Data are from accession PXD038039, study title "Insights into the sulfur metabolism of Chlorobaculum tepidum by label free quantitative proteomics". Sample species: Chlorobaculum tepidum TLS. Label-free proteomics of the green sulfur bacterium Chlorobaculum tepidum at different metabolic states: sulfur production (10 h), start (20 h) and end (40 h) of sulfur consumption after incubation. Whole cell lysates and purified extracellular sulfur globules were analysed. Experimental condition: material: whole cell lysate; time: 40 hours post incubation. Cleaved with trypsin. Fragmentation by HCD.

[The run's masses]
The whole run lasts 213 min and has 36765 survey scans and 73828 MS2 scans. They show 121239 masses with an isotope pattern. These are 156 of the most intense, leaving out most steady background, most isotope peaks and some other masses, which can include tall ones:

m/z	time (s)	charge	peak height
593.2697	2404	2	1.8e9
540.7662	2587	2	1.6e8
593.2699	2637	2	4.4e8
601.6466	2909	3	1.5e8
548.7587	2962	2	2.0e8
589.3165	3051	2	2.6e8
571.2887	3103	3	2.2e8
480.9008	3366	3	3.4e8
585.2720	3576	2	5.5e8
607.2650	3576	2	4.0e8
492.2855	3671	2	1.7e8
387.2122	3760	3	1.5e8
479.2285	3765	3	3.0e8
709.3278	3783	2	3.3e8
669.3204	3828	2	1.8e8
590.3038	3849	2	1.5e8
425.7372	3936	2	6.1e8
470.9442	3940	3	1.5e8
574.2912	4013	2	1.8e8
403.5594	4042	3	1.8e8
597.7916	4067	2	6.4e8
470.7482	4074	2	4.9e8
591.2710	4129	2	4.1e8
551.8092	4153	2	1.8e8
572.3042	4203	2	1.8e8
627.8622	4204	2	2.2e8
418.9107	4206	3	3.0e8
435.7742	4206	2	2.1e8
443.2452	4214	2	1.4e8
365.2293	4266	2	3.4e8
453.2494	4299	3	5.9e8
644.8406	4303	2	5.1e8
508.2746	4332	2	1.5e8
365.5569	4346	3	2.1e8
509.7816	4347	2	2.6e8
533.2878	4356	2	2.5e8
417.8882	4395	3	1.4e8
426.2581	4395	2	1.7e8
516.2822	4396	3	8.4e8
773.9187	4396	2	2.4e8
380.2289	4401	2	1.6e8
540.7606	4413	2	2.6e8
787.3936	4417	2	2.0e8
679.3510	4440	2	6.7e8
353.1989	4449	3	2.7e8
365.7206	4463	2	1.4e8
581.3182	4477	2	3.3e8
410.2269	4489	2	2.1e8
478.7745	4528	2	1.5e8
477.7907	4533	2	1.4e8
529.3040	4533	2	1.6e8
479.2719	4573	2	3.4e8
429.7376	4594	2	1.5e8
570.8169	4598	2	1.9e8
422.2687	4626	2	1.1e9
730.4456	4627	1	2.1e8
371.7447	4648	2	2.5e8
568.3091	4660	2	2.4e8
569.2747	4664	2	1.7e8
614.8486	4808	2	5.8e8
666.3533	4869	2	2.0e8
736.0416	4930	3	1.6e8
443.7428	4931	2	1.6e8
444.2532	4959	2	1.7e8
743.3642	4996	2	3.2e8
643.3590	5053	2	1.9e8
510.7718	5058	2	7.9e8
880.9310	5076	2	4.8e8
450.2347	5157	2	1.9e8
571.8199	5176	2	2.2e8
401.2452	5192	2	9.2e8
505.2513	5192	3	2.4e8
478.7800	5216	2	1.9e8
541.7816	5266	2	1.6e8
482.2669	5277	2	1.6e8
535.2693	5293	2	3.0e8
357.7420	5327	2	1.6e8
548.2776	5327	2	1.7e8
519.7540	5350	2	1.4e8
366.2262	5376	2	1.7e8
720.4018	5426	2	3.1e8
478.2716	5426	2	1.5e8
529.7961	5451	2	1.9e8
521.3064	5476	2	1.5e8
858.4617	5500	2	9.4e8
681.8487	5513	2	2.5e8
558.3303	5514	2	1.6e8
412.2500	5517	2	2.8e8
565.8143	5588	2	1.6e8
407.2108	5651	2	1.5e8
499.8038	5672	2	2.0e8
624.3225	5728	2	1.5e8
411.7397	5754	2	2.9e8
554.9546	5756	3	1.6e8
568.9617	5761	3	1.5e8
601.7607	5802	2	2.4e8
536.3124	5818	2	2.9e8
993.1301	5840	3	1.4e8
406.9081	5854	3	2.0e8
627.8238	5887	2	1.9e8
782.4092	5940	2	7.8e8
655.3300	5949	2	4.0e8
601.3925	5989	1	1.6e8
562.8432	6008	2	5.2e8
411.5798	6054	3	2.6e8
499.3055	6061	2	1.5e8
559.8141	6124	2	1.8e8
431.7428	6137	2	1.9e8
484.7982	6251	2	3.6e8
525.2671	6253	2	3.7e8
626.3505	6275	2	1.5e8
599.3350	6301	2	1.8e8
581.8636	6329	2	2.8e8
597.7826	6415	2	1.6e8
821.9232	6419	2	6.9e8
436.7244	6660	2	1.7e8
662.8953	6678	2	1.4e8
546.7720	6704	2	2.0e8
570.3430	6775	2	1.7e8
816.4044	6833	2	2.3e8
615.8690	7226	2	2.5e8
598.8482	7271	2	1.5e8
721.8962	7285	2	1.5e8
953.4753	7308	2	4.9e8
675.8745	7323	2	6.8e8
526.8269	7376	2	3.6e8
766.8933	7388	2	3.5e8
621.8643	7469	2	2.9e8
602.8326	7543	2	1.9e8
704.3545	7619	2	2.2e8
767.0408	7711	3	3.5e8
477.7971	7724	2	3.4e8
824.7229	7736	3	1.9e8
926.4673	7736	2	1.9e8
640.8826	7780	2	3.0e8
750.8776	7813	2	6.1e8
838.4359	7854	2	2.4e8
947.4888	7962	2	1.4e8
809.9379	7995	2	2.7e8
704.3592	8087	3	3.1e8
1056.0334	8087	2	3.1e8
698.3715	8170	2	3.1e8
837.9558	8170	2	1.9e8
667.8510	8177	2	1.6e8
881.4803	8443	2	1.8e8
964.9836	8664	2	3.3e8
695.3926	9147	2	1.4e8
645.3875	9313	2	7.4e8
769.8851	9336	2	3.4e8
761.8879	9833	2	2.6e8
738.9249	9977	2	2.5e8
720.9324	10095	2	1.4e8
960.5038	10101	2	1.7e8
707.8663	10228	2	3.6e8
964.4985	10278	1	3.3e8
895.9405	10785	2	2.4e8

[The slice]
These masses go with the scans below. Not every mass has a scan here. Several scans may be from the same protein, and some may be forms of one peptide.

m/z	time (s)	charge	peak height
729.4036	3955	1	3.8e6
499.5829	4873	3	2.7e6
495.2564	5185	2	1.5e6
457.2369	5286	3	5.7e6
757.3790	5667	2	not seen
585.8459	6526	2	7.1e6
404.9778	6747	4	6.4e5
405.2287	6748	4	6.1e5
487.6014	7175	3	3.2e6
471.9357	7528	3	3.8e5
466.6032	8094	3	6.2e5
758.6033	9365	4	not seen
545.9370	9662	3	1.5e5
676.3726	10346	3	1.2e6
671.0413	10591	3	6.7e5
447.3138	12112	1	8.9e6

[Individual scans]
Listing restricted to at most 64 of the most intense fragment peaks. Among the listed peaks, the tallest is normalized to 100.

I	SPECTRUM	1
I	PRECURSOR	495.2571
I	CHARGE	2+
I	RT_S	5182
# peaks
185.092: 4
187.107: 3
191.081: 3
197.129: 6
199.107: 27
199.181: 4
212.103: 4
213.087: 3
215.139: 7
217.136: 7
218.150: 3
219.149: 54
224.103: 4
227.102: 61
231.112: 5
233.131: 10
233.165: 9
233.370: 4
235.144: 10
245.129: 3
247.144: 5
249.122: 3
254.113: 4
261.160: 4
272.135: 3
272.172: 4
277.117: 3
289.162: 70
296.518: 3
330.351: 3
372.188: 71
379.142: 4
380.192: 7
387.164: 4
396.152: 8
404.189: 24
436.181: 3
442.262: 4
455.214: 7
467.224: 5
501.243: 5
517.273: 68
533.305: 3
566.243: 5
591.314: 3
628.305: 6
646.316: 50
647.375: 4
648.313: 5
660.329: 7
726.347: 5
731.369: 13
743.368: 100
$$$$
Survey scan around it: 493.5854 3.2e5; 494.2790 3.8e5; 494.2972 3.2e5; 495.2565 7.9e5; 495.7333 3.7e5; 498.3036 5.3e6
Explained peaks: 289.162 y(3) | 404.189 y(4) | 517.273 y(5) | 646.316 y(6) | 743.368 y(7) | 372.188 y(7)^2 | 247.144 b(2) | 272.135 y(3)-17 | 387.164 y(4)-17 | 628.305 y(6)-18 | 726.347 y(7)-17 | 219.149 a(2) | 199.107 int. PE-28 | 227.102 int. PE | 245.129 int. FP | 455.214 int. PEID
Peptide candidates:
* VFPEIDGGR, 99%
Source protein: Alpha-1,4-glucan:maltose-1-phosphate maltosyltransferase (glgE, Q8KAR6)

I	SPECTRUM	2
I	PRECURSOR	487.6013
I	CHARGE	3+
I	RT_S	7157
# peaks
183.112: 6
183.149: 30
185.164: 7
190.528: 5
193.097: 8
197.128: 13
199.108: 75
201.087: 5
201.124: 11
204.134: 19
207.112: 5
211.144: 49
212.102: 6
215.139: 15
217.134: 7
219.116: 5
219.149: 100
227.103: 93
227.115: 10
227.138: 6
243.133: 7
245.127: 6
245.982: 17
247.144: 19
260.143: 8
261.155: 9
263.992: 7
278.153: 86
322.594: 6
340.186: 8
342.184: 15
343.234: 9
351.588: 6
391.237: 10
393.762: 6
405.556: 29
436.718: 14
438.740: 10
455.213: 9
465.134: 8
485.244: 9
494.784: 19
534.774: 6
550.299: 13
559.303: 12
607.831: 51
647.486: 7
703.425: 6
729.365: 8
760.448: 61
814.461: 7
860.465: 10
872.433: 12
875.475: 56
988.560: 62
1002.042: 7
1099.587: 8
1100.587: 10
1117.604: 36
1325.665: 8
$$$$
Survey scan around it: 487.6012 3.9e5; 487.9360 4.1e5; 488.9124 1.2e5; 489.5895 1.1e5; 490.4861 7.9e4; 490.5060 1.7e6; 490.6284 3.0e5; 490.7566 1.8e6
Compared with scan 1, this peptide measures about 471.28 Da heavier. The peaks in common include that scan's b(2). Shifted by that mass, divided by the ion's charge: that scan's y(3) to 760.448 (y(7) here), y(4) to 875.475 (y(8) here), y(5) to 988.560 (y(9) here), y(6) to 1117.604 (y(10) here), y(7)^2 to 607.831 (y(11)^2 here).
Explained peaks: 343.234 y(3) | 703.425 y(6) | 760.448 y(7) | 875.475 y(8) | 988.560 y(9) | 494.784 y(9)^2 | 1117.604 y(10) | 559.303 y(10)^2 | 607.831 y(11)^2 | 405.556 y(11)^3 | 247.144 b(2) | 1099.587 y(10)-18 | 550.299 y(10)-18^2 | 219.149 a(2) | 340.186 int. PEI | 455.213 int. PEID | 1100.587 y(10)-18+i
Peptide candidates:
* VFPEIDGGRFPVK, 99%
Source protein: Alpha-1,4-glucan:maltose-1-phosphate maltosyltransferase (glgE, Q8KAR6)

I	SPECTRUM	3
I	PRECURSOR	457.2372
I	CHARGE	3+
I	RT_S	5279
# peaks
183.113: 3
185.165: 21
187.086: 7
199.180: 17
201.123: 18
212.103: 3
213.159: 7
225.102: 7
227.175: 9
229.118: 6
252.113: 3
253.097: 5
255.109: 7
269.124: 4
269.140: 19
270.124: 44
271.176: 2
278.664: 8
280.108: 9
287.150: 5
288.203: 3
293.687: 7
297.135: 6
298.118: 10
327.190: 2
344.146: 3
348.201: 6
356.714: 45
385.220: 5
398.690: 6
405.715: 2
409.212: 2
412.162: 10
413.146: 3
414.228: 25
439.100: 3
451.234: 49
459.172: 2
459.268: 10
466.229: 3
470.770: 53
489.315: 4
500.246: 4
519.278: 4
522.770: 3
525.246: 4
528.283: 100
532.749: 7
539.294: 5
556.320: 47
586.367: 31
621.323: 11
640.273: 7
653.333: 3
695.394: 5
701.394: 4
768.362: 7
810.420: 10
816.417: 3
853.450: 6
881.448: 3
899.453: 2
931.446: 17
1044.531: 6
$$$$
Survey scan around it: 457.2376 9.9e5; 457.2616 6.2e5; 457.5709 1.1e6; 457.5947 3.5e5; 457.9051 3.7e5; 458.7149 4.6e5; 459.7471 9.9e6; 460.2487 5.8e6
Explained peaks: 288.203 y(2) | 459.268 y(4) | 556.320 y(5) | 278.664 y(5)^2 | 356.714 y(6)^2 | 414.228 y(7)^2 | 470.770 y(8)^2 | 528.283 y(9)^2 | 621.323 y(10)^2 | 271.176 y(2)-17 | 385.220 y(3)-17 | 539.294 y(5)-17 | 695.394 y(6)-17 | 348.201 y(6)-17^2 | 810.420 y(7)-17 | 405.715 y(7)-17^2 | 519.278 y(9)-18^2 | 297.135 b(2)-18 | 298.118 b(2)-17 | 412.162 b(3)-18 | 413.146 b(3)-17 | 525.246 b(4)-18 | 640.273 b(5)-18 | 398.690 b(6)-18^2 | 532.749 b(9)-18^2 | 287.150 a(2) | 451.234 p-18^3 | 201.123 int. DL-28 | 229.118 int. DL | 269.124 int. PGN | 344.146 int. DLD | 500.246 int. DLDR
Peptide candidates:
* QWDLDRPGNIR, 99%
Source protein: Alpha-1,4-glucan:maltose-1-phosphate maltosyltransferase (glgE, Q8KAR6)

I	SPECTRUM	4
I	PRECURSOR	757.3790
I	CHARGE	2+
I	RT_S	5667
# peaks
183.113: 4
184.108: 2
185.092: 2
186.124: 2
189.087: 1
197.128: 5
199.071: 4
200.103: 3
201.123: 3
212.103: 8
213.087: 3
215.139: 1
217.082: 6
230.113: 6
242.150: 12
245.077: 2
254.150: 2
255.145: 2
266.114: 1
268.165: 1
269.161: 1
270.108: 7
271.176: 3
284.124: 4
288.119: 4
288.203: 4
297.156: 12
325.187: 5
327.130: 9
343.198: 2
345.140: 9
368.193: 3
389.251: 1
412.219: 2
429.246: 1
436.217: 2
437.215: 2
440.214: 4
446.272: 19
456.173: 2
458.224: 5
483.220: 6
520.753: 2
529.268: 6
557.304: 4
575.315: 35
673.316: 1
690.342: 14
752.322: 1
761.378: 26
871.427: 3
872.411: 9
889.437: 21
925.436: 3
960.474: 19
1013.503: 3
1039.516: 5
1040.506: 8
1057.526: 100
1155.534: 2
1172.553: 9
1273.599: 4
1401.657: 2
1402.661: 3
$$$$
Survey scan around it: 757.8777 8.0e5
Explained peaks: -
Peptide candidates: unknown

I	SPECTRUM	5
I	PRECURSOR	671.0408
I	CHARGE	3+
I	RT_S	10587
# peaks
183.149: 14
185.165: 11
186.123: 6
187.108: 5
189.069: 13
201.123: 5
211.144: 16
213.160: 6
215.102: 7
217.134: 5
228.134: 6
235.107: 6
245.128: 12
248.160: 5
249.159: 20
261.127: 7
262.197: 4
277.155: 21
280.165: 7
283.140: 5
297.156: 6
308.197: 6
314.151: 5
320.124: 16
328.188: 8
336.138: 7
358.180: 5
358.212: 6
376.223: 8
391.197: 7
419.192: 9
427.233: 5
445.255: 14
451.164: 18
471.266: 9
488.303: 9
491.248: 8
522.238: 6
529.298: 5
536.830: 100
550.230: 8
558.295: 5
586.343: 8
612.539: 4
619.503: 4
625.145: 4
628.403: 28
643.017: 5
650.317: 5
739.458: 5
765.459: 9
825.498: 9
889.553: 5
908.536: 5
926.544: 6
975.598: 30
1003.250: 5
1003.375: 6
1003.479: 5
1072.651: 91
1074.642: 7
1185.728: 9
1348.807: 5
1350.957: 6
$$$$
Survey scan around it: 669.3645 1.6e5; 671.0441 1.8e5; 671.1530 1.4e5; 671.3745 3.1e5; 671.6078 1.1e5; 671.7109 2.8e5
Explained peaks: 248.160 y(2) | 628.403 y(6) | 765.459 y(7) | 975.598 y(9) | 488.303 y(9)^2 | 1072.651 y(10) | 536.830 y(10)^2 | 1185.728 y(11) | 1348.807 y(12) | 189.069 b(2) | 336.138 b(3) | 451.164 b(4) | 550.230 b(5) | 201.123 y(4)-17^2 | 522.238 a(5) | 183.149 int. LP-28 | 185.165 int. VI-28 | 187.108 int. DV-28 | 211.144 int. LP | 213.160 int. VI | 215.102 int. DV | 249.159 int. IY-28 | 277.155 int. IY | 308.197 int. LPP | 320.124 int. GFD | 328.188 int. DVI | 376.223 int. VIY | 419.192 int. GFDV | 445.255 int. PPIH | 491.248 int. DVIY
Peptide candidates:
* MGFDVIYLPPIHPIGLTK, 99%
Source protein: Alpha-1,4-glucan:maltose-1-phosphate maltosyltransferase (glgE, Q8KAR6)

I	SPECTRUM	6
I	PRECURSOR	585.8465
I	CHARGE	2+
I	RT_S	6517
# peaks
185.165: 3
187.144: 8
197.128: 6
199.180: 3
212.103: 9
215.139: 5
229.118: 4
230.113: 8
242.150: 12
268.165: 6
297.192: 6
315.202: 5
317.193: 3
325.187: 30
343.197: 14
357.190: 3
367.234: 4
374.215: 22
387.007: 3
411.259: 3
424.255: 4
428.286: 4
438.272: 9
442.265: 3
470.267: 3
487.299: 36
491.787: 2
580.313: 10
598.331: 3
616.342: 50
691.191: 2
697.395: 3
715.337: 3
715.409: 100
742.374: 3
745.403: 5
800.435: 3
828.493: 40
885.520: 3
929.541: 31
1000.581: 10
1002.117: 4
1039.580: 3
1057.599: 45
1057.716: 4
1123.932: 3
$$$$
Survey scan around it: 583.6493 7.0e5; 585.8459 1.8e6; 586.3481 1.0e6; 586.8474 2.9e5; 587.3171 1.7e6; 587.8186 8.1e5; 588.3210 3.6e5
Explained peaks: 317.193 y(3) | 374.215 y(4) | 487.299 y(5) | 616.342 y(6) | 715.409 y(7) | 828.493 y(8) | 929.541 y(9) | 1000.581 y(10) | 1057.599 y(11) | 242.150 b(3) | 343.197 b(4) | 357.190 y(4)-17 | 470.267 y(5)-17 | 598.331 y(6)-18 | 697.395 y(7)-18 | 491.787 y(10)-18^2 | 1039.580 y(11)-18 | 325.187 b(4)-18 | 438.272 b(5)-18 | 315.202 a(4) | 187.144 int. TI-28 | 197.128 int. TI-18 | 212.103 int. GAT-18 | 215.139 int. TI | 229.118 int. VE | 230.113 int. GAT
Peptide candidates:
* IGATIVELGAAR, 99%
Source protein: Alpha-1,4-glucan:maltose-1-phosphate maltosyltransferase (glgE, Q8KAR6)

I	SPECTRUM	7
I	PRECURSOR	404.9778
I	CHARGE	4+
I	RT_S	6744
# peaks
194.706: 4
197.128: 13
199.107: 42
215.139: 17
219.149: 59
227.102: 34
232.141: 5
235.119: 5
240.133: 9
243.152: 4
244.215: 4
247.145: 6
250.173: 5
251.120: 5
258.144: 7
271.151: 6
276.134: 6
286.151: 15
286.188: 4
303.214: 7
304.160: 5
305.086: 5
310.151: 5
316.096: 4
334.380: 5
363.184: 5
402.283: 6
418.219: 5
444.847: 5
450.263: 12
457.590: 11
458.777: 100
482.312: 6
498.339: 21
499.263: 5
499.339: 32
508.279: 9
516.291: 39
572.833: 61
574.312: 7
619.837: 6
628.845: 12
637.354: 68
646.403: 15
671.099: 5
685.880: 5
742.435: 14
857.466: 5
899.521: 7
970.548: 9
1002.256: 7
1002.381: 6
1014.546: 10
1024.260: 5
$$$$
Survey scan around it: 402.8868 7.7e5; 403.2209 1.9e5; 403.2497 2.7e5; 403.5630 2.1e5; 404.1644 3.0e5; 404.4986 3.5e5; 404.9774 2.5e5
Relative to scan 2, this peptide measures about 156.10 Da heavier. Recurring here: that scan's b(2). Shifted by that mass, divided by the ion's charge: that scan's y(3) to 499.339 (y(4) here), y(9)^2 to 572.833 (y(10)^2 here), y(10)^2 to 637.354 (y(11)^2 here), y(11)^2 to 685.880 (y(12)^2 here), y(11)^3 to 457.590 (y(12)^3 here).
Explained peaks: 303.214 y(2) | 402.283 y(3) | 499.339 y(4) | 250.173 y(4)^2 | 646.403 y(5) | 458.777 y(8)^2 | 516.291 y(9)^2 | 572.833 y(10)^2 | 637.354 y(11)^2 | 685.880 y(12)^2 | 457.590 y(12)^3 | 247.145 b(2) | 286.188 y(2)-17 | 482.312 y(4)-17 | 899.521 y(8)-17 | 450.263 y(8)-17^2 | 1014.546 y(9)-17 | 628.845 y(11)-17^2 | 219.149 a(2) | 197.128 int. PV | 199.107 int. PE-28 | 227.102 int. PE | 271.151 int. GGR | 418.219 int. GGRF
Peptide candidates:
* VFPEIDGGRFPVKR, 99%
Source protein: Alpha-1,4-glucan:maltose-1-phosphate maltosyltransferase (glgE, Q8KAR6)

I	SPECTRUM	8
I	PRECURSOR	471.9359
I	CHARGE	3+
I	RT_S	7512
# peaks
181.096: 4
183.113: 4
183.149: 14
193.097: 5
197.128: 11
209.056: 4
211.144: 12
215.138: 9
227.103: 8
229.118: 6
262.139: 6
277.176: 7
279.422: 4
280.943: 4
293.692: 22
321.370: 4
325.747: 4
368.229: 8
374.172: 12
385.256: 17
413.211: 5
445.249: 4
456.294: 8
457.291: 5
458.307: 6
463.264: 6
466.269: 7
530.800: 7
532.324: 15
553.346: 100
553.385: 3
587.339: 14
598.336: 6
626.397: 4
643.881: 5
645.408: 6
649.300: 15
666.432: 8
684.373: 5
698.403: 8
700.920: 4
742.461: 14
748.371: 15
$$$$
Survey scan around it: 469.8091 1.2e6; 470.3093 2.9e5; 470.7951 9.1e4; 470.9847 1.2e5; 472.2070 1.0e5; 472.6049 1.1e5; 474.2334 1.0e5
Explained peaks: 385.256 y(3) | 456.294 y(4) | 553.346 y(5) | 277.176 y(5)^2 | 666.432 y(6) | 649.300 b(5) | 748.371 b(6) | 368.229 y(3)-17 | 684.373 b(6)-64 | 183.149 int. LP-28 | 211.144 int. LP | 227.103 int. PE | 374.172 int. PEF
Peptide candidates:
* M(ox)KPEFVLPAPIR, 90%
Source protein: Alpha-1,4-glucan:maltose-1-phosphate maltosyltransferase (glgE, Q8KAR6)

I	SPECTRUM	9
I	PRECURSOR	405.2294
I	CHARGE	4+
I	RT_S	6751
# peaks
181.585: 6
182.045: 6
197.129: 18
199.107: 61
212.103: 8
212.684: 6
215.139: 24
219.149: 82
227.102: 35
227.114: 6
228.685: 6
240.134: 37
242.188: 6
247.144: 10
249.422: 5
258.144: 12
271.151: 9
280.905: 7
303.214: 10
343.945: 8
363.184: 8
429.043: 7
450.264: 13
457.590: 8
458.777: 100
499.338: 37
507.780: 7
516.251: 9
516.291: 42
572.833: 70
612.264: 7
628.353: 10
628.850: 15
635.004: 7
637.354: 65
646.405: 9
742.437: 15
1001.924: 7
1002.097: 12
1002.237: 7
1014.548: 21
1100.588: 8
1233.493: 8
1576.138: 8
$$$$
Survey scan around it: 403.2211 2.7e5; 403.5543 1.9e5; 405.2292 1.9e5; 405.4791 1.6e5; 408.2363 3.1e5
Explained peaks: 303.214 y(2) | 499.338 y(4) | 646.405 y(5) | 458.777 y(8)^2 | 516.291 y(9)^2 | 572.833 y(10)^2 | 637.354 y(11)^2 | 457.590 y(12)^3 | 247.144 b(2) | 450.264 y(8)-17^2 | 1014.548 y(9)-17 | 507.780 y(9)-17^2 | 628.353 y(11)-18^2 | 219.149 a(2) | 197.129 int. PV | 199.107 int. PE-28 | 227.102 int. PE | 271.151 int. GGR | 628.850 y(11)-18^2+i
Peptide candidates:
* VFPEIDGGRFPVKR with an M+1 precursor, 99%
Source protein: Alpha-1,4-glucan:maltose-1-phosphate maltosyltransferase (glgE, Q8KAR6)

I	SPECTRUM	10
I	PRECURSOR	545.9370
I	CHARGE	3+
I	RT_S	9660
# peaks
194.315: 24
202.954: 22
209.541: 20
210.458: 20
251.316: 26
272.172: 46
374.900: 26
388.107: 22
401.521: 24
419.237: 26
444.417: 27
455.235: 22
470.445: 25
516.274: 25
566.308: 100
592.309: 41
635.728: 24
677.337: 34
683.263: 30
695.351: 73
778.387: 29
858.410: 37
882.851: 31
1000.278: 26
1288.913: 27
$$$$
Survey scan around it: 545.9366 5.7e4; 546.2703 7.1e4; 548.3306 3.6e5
Explained peaks: 272.172 y(2) | 419.237 y(3) | 566.308 y(4) | 695.351 y(5) | 858.410 y(6) | 592.309 b(6) | 778.387 b(7) | 677.337 y(5)-18
Peptide candidates:
* KAGFSTWYEFFPR, 99%
Source protein: Alpha-1,4-glucan:maltose-1-phosphate maltosyltransferase (glgE, Q8KAR6)

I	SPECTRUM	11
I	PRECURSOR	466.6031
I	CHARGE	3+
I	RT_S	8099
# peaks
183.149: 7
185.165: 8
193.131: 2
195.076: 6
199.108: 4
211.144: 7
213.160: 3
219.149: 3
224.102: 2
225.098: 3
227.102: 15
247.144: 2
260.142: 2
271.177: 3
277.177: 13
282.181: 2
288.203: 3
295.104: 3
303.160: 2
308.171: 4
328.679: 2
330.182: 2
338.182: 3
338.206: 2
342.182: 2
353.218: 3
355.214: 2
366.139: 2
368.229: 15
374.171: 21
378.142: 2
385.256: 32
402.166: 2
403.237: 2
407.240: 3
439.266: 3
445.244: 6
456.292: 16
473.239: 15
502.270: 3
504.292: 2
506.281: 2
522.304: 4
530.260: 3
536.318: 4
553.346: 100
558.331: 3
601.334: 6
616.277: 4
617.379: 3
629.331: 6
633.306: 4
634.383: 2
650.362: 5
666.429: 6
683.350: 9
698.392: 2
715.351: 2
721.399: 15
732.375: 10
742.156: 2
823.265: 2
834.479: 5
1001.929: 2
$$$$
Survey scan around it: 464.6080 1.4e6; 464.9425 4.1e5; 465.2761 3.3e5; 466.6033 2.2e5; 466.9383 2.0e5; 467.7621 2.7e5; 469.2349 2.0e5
Against scan 8, this peptide measures about 16.00 Da lighter. Recurring here: that scan's y(3), y(4), y(5), y(5)^2 and y(6). Shifted by that mass: scan 8's b(5) to 633.306, b(6) to 732.375.
Explained peaks: 288.203 y(2) | 385.256 y(3) | 193.131 y(3)^2 | 456.292 y(4) | 553.346 y(5) | 277.177 y(5)^2 | 666.429 y(6) | 260.142 b(2) | 633.306 b(5) | 732.375 b(6) | 271.177 y(2)-17 | 368.229 y(3)-17 | 439.266 y(4)-17 | 536.318 y(5)-17 | 616.277 b(5)-17 | 715.351 b(6)-17 | 183.149 int. LP-28 | 185.165 int. VL-28 | 199.108 int. PE-28 | 211.144 int. LP | 213.160 int. VL | 219.149 int. FV-28 | 227.102 int. PE | 247.144 int. FV | 282.181 int. LPA | 374.171 int. PEF | 473.239 int. PEFV
Peptide candidates:
* MKPEFVLPAPIR, 99%
Source protein: Alpha-1,4-glucan:maltose-1-phosphate maltosyltransferase (glgE, Q8KAR6)

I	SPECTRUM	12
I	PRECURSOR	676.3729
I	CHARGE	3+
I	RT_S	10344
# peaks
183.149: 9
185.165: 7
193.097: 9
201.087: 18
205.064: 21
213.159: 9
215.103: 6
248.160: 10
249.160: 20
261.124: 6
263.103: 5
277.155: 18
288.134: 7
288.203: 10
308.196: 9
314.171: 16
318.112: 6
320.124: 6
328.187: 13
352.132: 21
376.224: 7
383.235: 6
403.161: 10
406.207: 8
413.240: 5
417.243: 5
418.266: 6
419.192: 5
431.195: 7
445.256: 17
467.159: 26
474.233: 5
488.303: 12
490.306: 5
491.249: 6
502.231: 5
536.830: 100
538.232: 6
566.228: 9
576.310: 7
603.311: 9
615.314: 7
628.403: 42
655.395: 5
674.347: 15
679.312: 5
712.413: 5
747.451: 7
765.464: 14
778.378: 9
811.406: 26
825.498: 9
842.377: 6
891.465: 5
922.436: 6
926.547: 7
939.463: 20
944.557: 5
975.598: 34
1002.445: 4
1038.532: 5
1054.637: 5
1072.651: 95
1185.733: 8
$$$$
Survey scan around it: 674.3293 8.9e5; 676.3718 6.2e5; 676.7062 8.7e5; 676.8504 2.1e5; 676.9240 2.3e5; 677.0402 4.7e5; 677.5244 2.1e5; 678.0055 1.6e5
Compared with scan 5, the neutral mass is about 16.00 Da heavier. The peaks in common include scan 5's y(2), y(6), y(7), y(9), y(9)^2, y(10), y(10)^2 and y(11). Shifted by that mass: scan 5's b(2) to 205.064, b(3) to 352.132, b(4) to 467.159, b(5) to 566.228.
Explained peaks: 248.160 y(2) | 418.266 y(4) | 628.403 y(6) | 765.464 y(7) | 383.235 y(7)^2 | 975.598 y(9) | 488.303 y(9)^2 | 1072.651 y(10) | 536.830 y(10)^2 | 1185.733 y(11) | 205.064 b(2) | 352.132 b(3) | 467.159 b(4) | 566.228 b(5) | 679.312 b(6) | 842.377 b(7) | 747.451 y(7)-18 | 1054.637 y(10)-18 | 288.134 b(3)-64 | 403.161 b(4)-64 | 502.231 b(5)-64 | 615.314 b(6)-64 | 778.378 b(7)-64 | 891.465 b(8)-64 | 538.232 a(5) | 185.165 int. VI-28 | 213.159 int. VI | 215.103 int. DV | 249.160 int. IY-28 | 263.103 int. FD | 277.155 int. IY | 308.196 int. LPP | 320.124 int. GFD | 328.187 int. DVI | 376.224 int. VIY | 419.192 int. GFDV | 445.256 int. PPIH | 491.249 int. DVIY | 655.395 int. PPIHPI
Peptide candidates:
* M(ox)GFDVIYLPPIHPIGLTK, 99%
Source protein: Alpha-1,4-glucan:maltose-1-phosphate maltosyltransferase (glgE, Q8KAR6)

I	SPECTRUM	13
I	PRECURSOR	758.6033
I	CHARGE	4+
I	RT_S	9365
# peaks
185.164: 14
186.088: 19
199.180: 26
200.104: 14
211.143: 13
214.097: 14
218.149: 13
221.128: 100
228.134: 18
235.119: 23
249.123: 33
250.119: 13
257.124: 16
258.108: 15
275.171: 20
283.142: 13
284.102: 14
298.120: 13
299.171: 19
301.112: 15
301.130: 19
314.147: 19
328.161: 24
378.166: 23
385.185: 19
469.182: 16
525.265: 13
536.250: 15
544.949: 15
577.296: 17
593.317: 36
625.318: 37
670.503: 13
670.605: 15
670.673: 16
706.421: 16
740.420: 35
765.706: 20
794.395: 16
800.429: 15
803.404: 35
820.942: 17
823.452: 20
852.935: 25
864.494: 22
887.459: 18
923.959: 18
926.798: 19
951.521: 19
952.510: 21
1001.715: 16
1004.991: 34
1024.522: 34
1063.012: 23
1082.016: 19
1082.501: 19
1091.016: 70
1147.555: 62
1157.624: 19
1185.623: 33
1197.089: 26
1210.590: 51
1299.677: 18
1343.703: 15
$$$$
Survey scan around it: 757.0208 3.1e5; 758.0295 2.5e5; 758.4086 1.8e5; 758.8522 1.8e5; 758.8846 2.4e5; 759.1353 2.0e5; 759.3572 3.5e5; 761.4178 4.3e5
Explained peaks: 740.420 y(6) | 887.459 y(7) | 625.318 y(10)^2 | 803.404 y(13)^2 | 852.935 y(14)^2 | 249.123 b(2) | 378.166 b(3) | 823.452 y(7)-64 | 951.521 y(8)-64 | 1185.623 y(10)-64 | 593.317 y(10)-64^2 | 1299.677 y(11)-64 | 794.395 y(13)-18^2 | 820.942 y(14)-64^2 | 221.128 a(2) | 301.112 int. NGE
Peptide candidates:
* TFEWNGEWNYVELNPHQM(ox)PAHIFR, 90%
Source protein: Alpha-1,4-glucan:maltose-1-phosphate maltosyltransferase (glgE, Q8KAR6)

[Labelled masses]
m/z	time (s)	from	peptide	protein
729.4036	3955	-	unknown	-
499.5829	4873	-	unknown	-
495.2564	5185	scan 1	VFPEIDGGR	glgE
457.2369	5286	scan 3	QWDLDRPGNIR	glgE
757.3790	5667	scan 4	unknown	-
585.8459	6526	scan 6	IGATIVELGAAR	glgE
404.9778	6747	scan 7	VFPEIDGGRFPVKR	glgE
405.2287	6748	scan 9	VFPEIDGGRFPVKR with an M+1 precursor	glgE
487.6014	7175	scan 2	VFPEIDGGRFPVK	glgE
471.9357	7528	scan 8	M(ox)KPEFVLPAPIR	glgE
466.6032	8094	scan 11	MKPEFVLPAPIR	glgE
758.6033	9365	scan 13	TFEWNGEWNYVELNPHQM(ox)PAHIFR	glgE
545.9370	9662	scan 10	KAGFSTWYEFFPR	glgE
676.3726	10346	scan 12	M(ox)GFDVIYLPPIHPIGLTK	glgE
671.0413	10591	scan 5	MGFDVIYLPPIHPIGLTK	glgE
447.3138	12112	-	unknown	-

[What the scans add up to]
- Scans 1, 2, 3, 5, 6, 7, 8, 9, 10, 11, 12 and 13: 9 peptides of Alpha-1,4-glucan:maltose-1-phosphate maltosyltransferase (glgE, Q8KAR6). These scans cover residues 1-12, 28-41, 134-145, 206-218, 243-260, 539-549 and 642-665 of its 670 residues.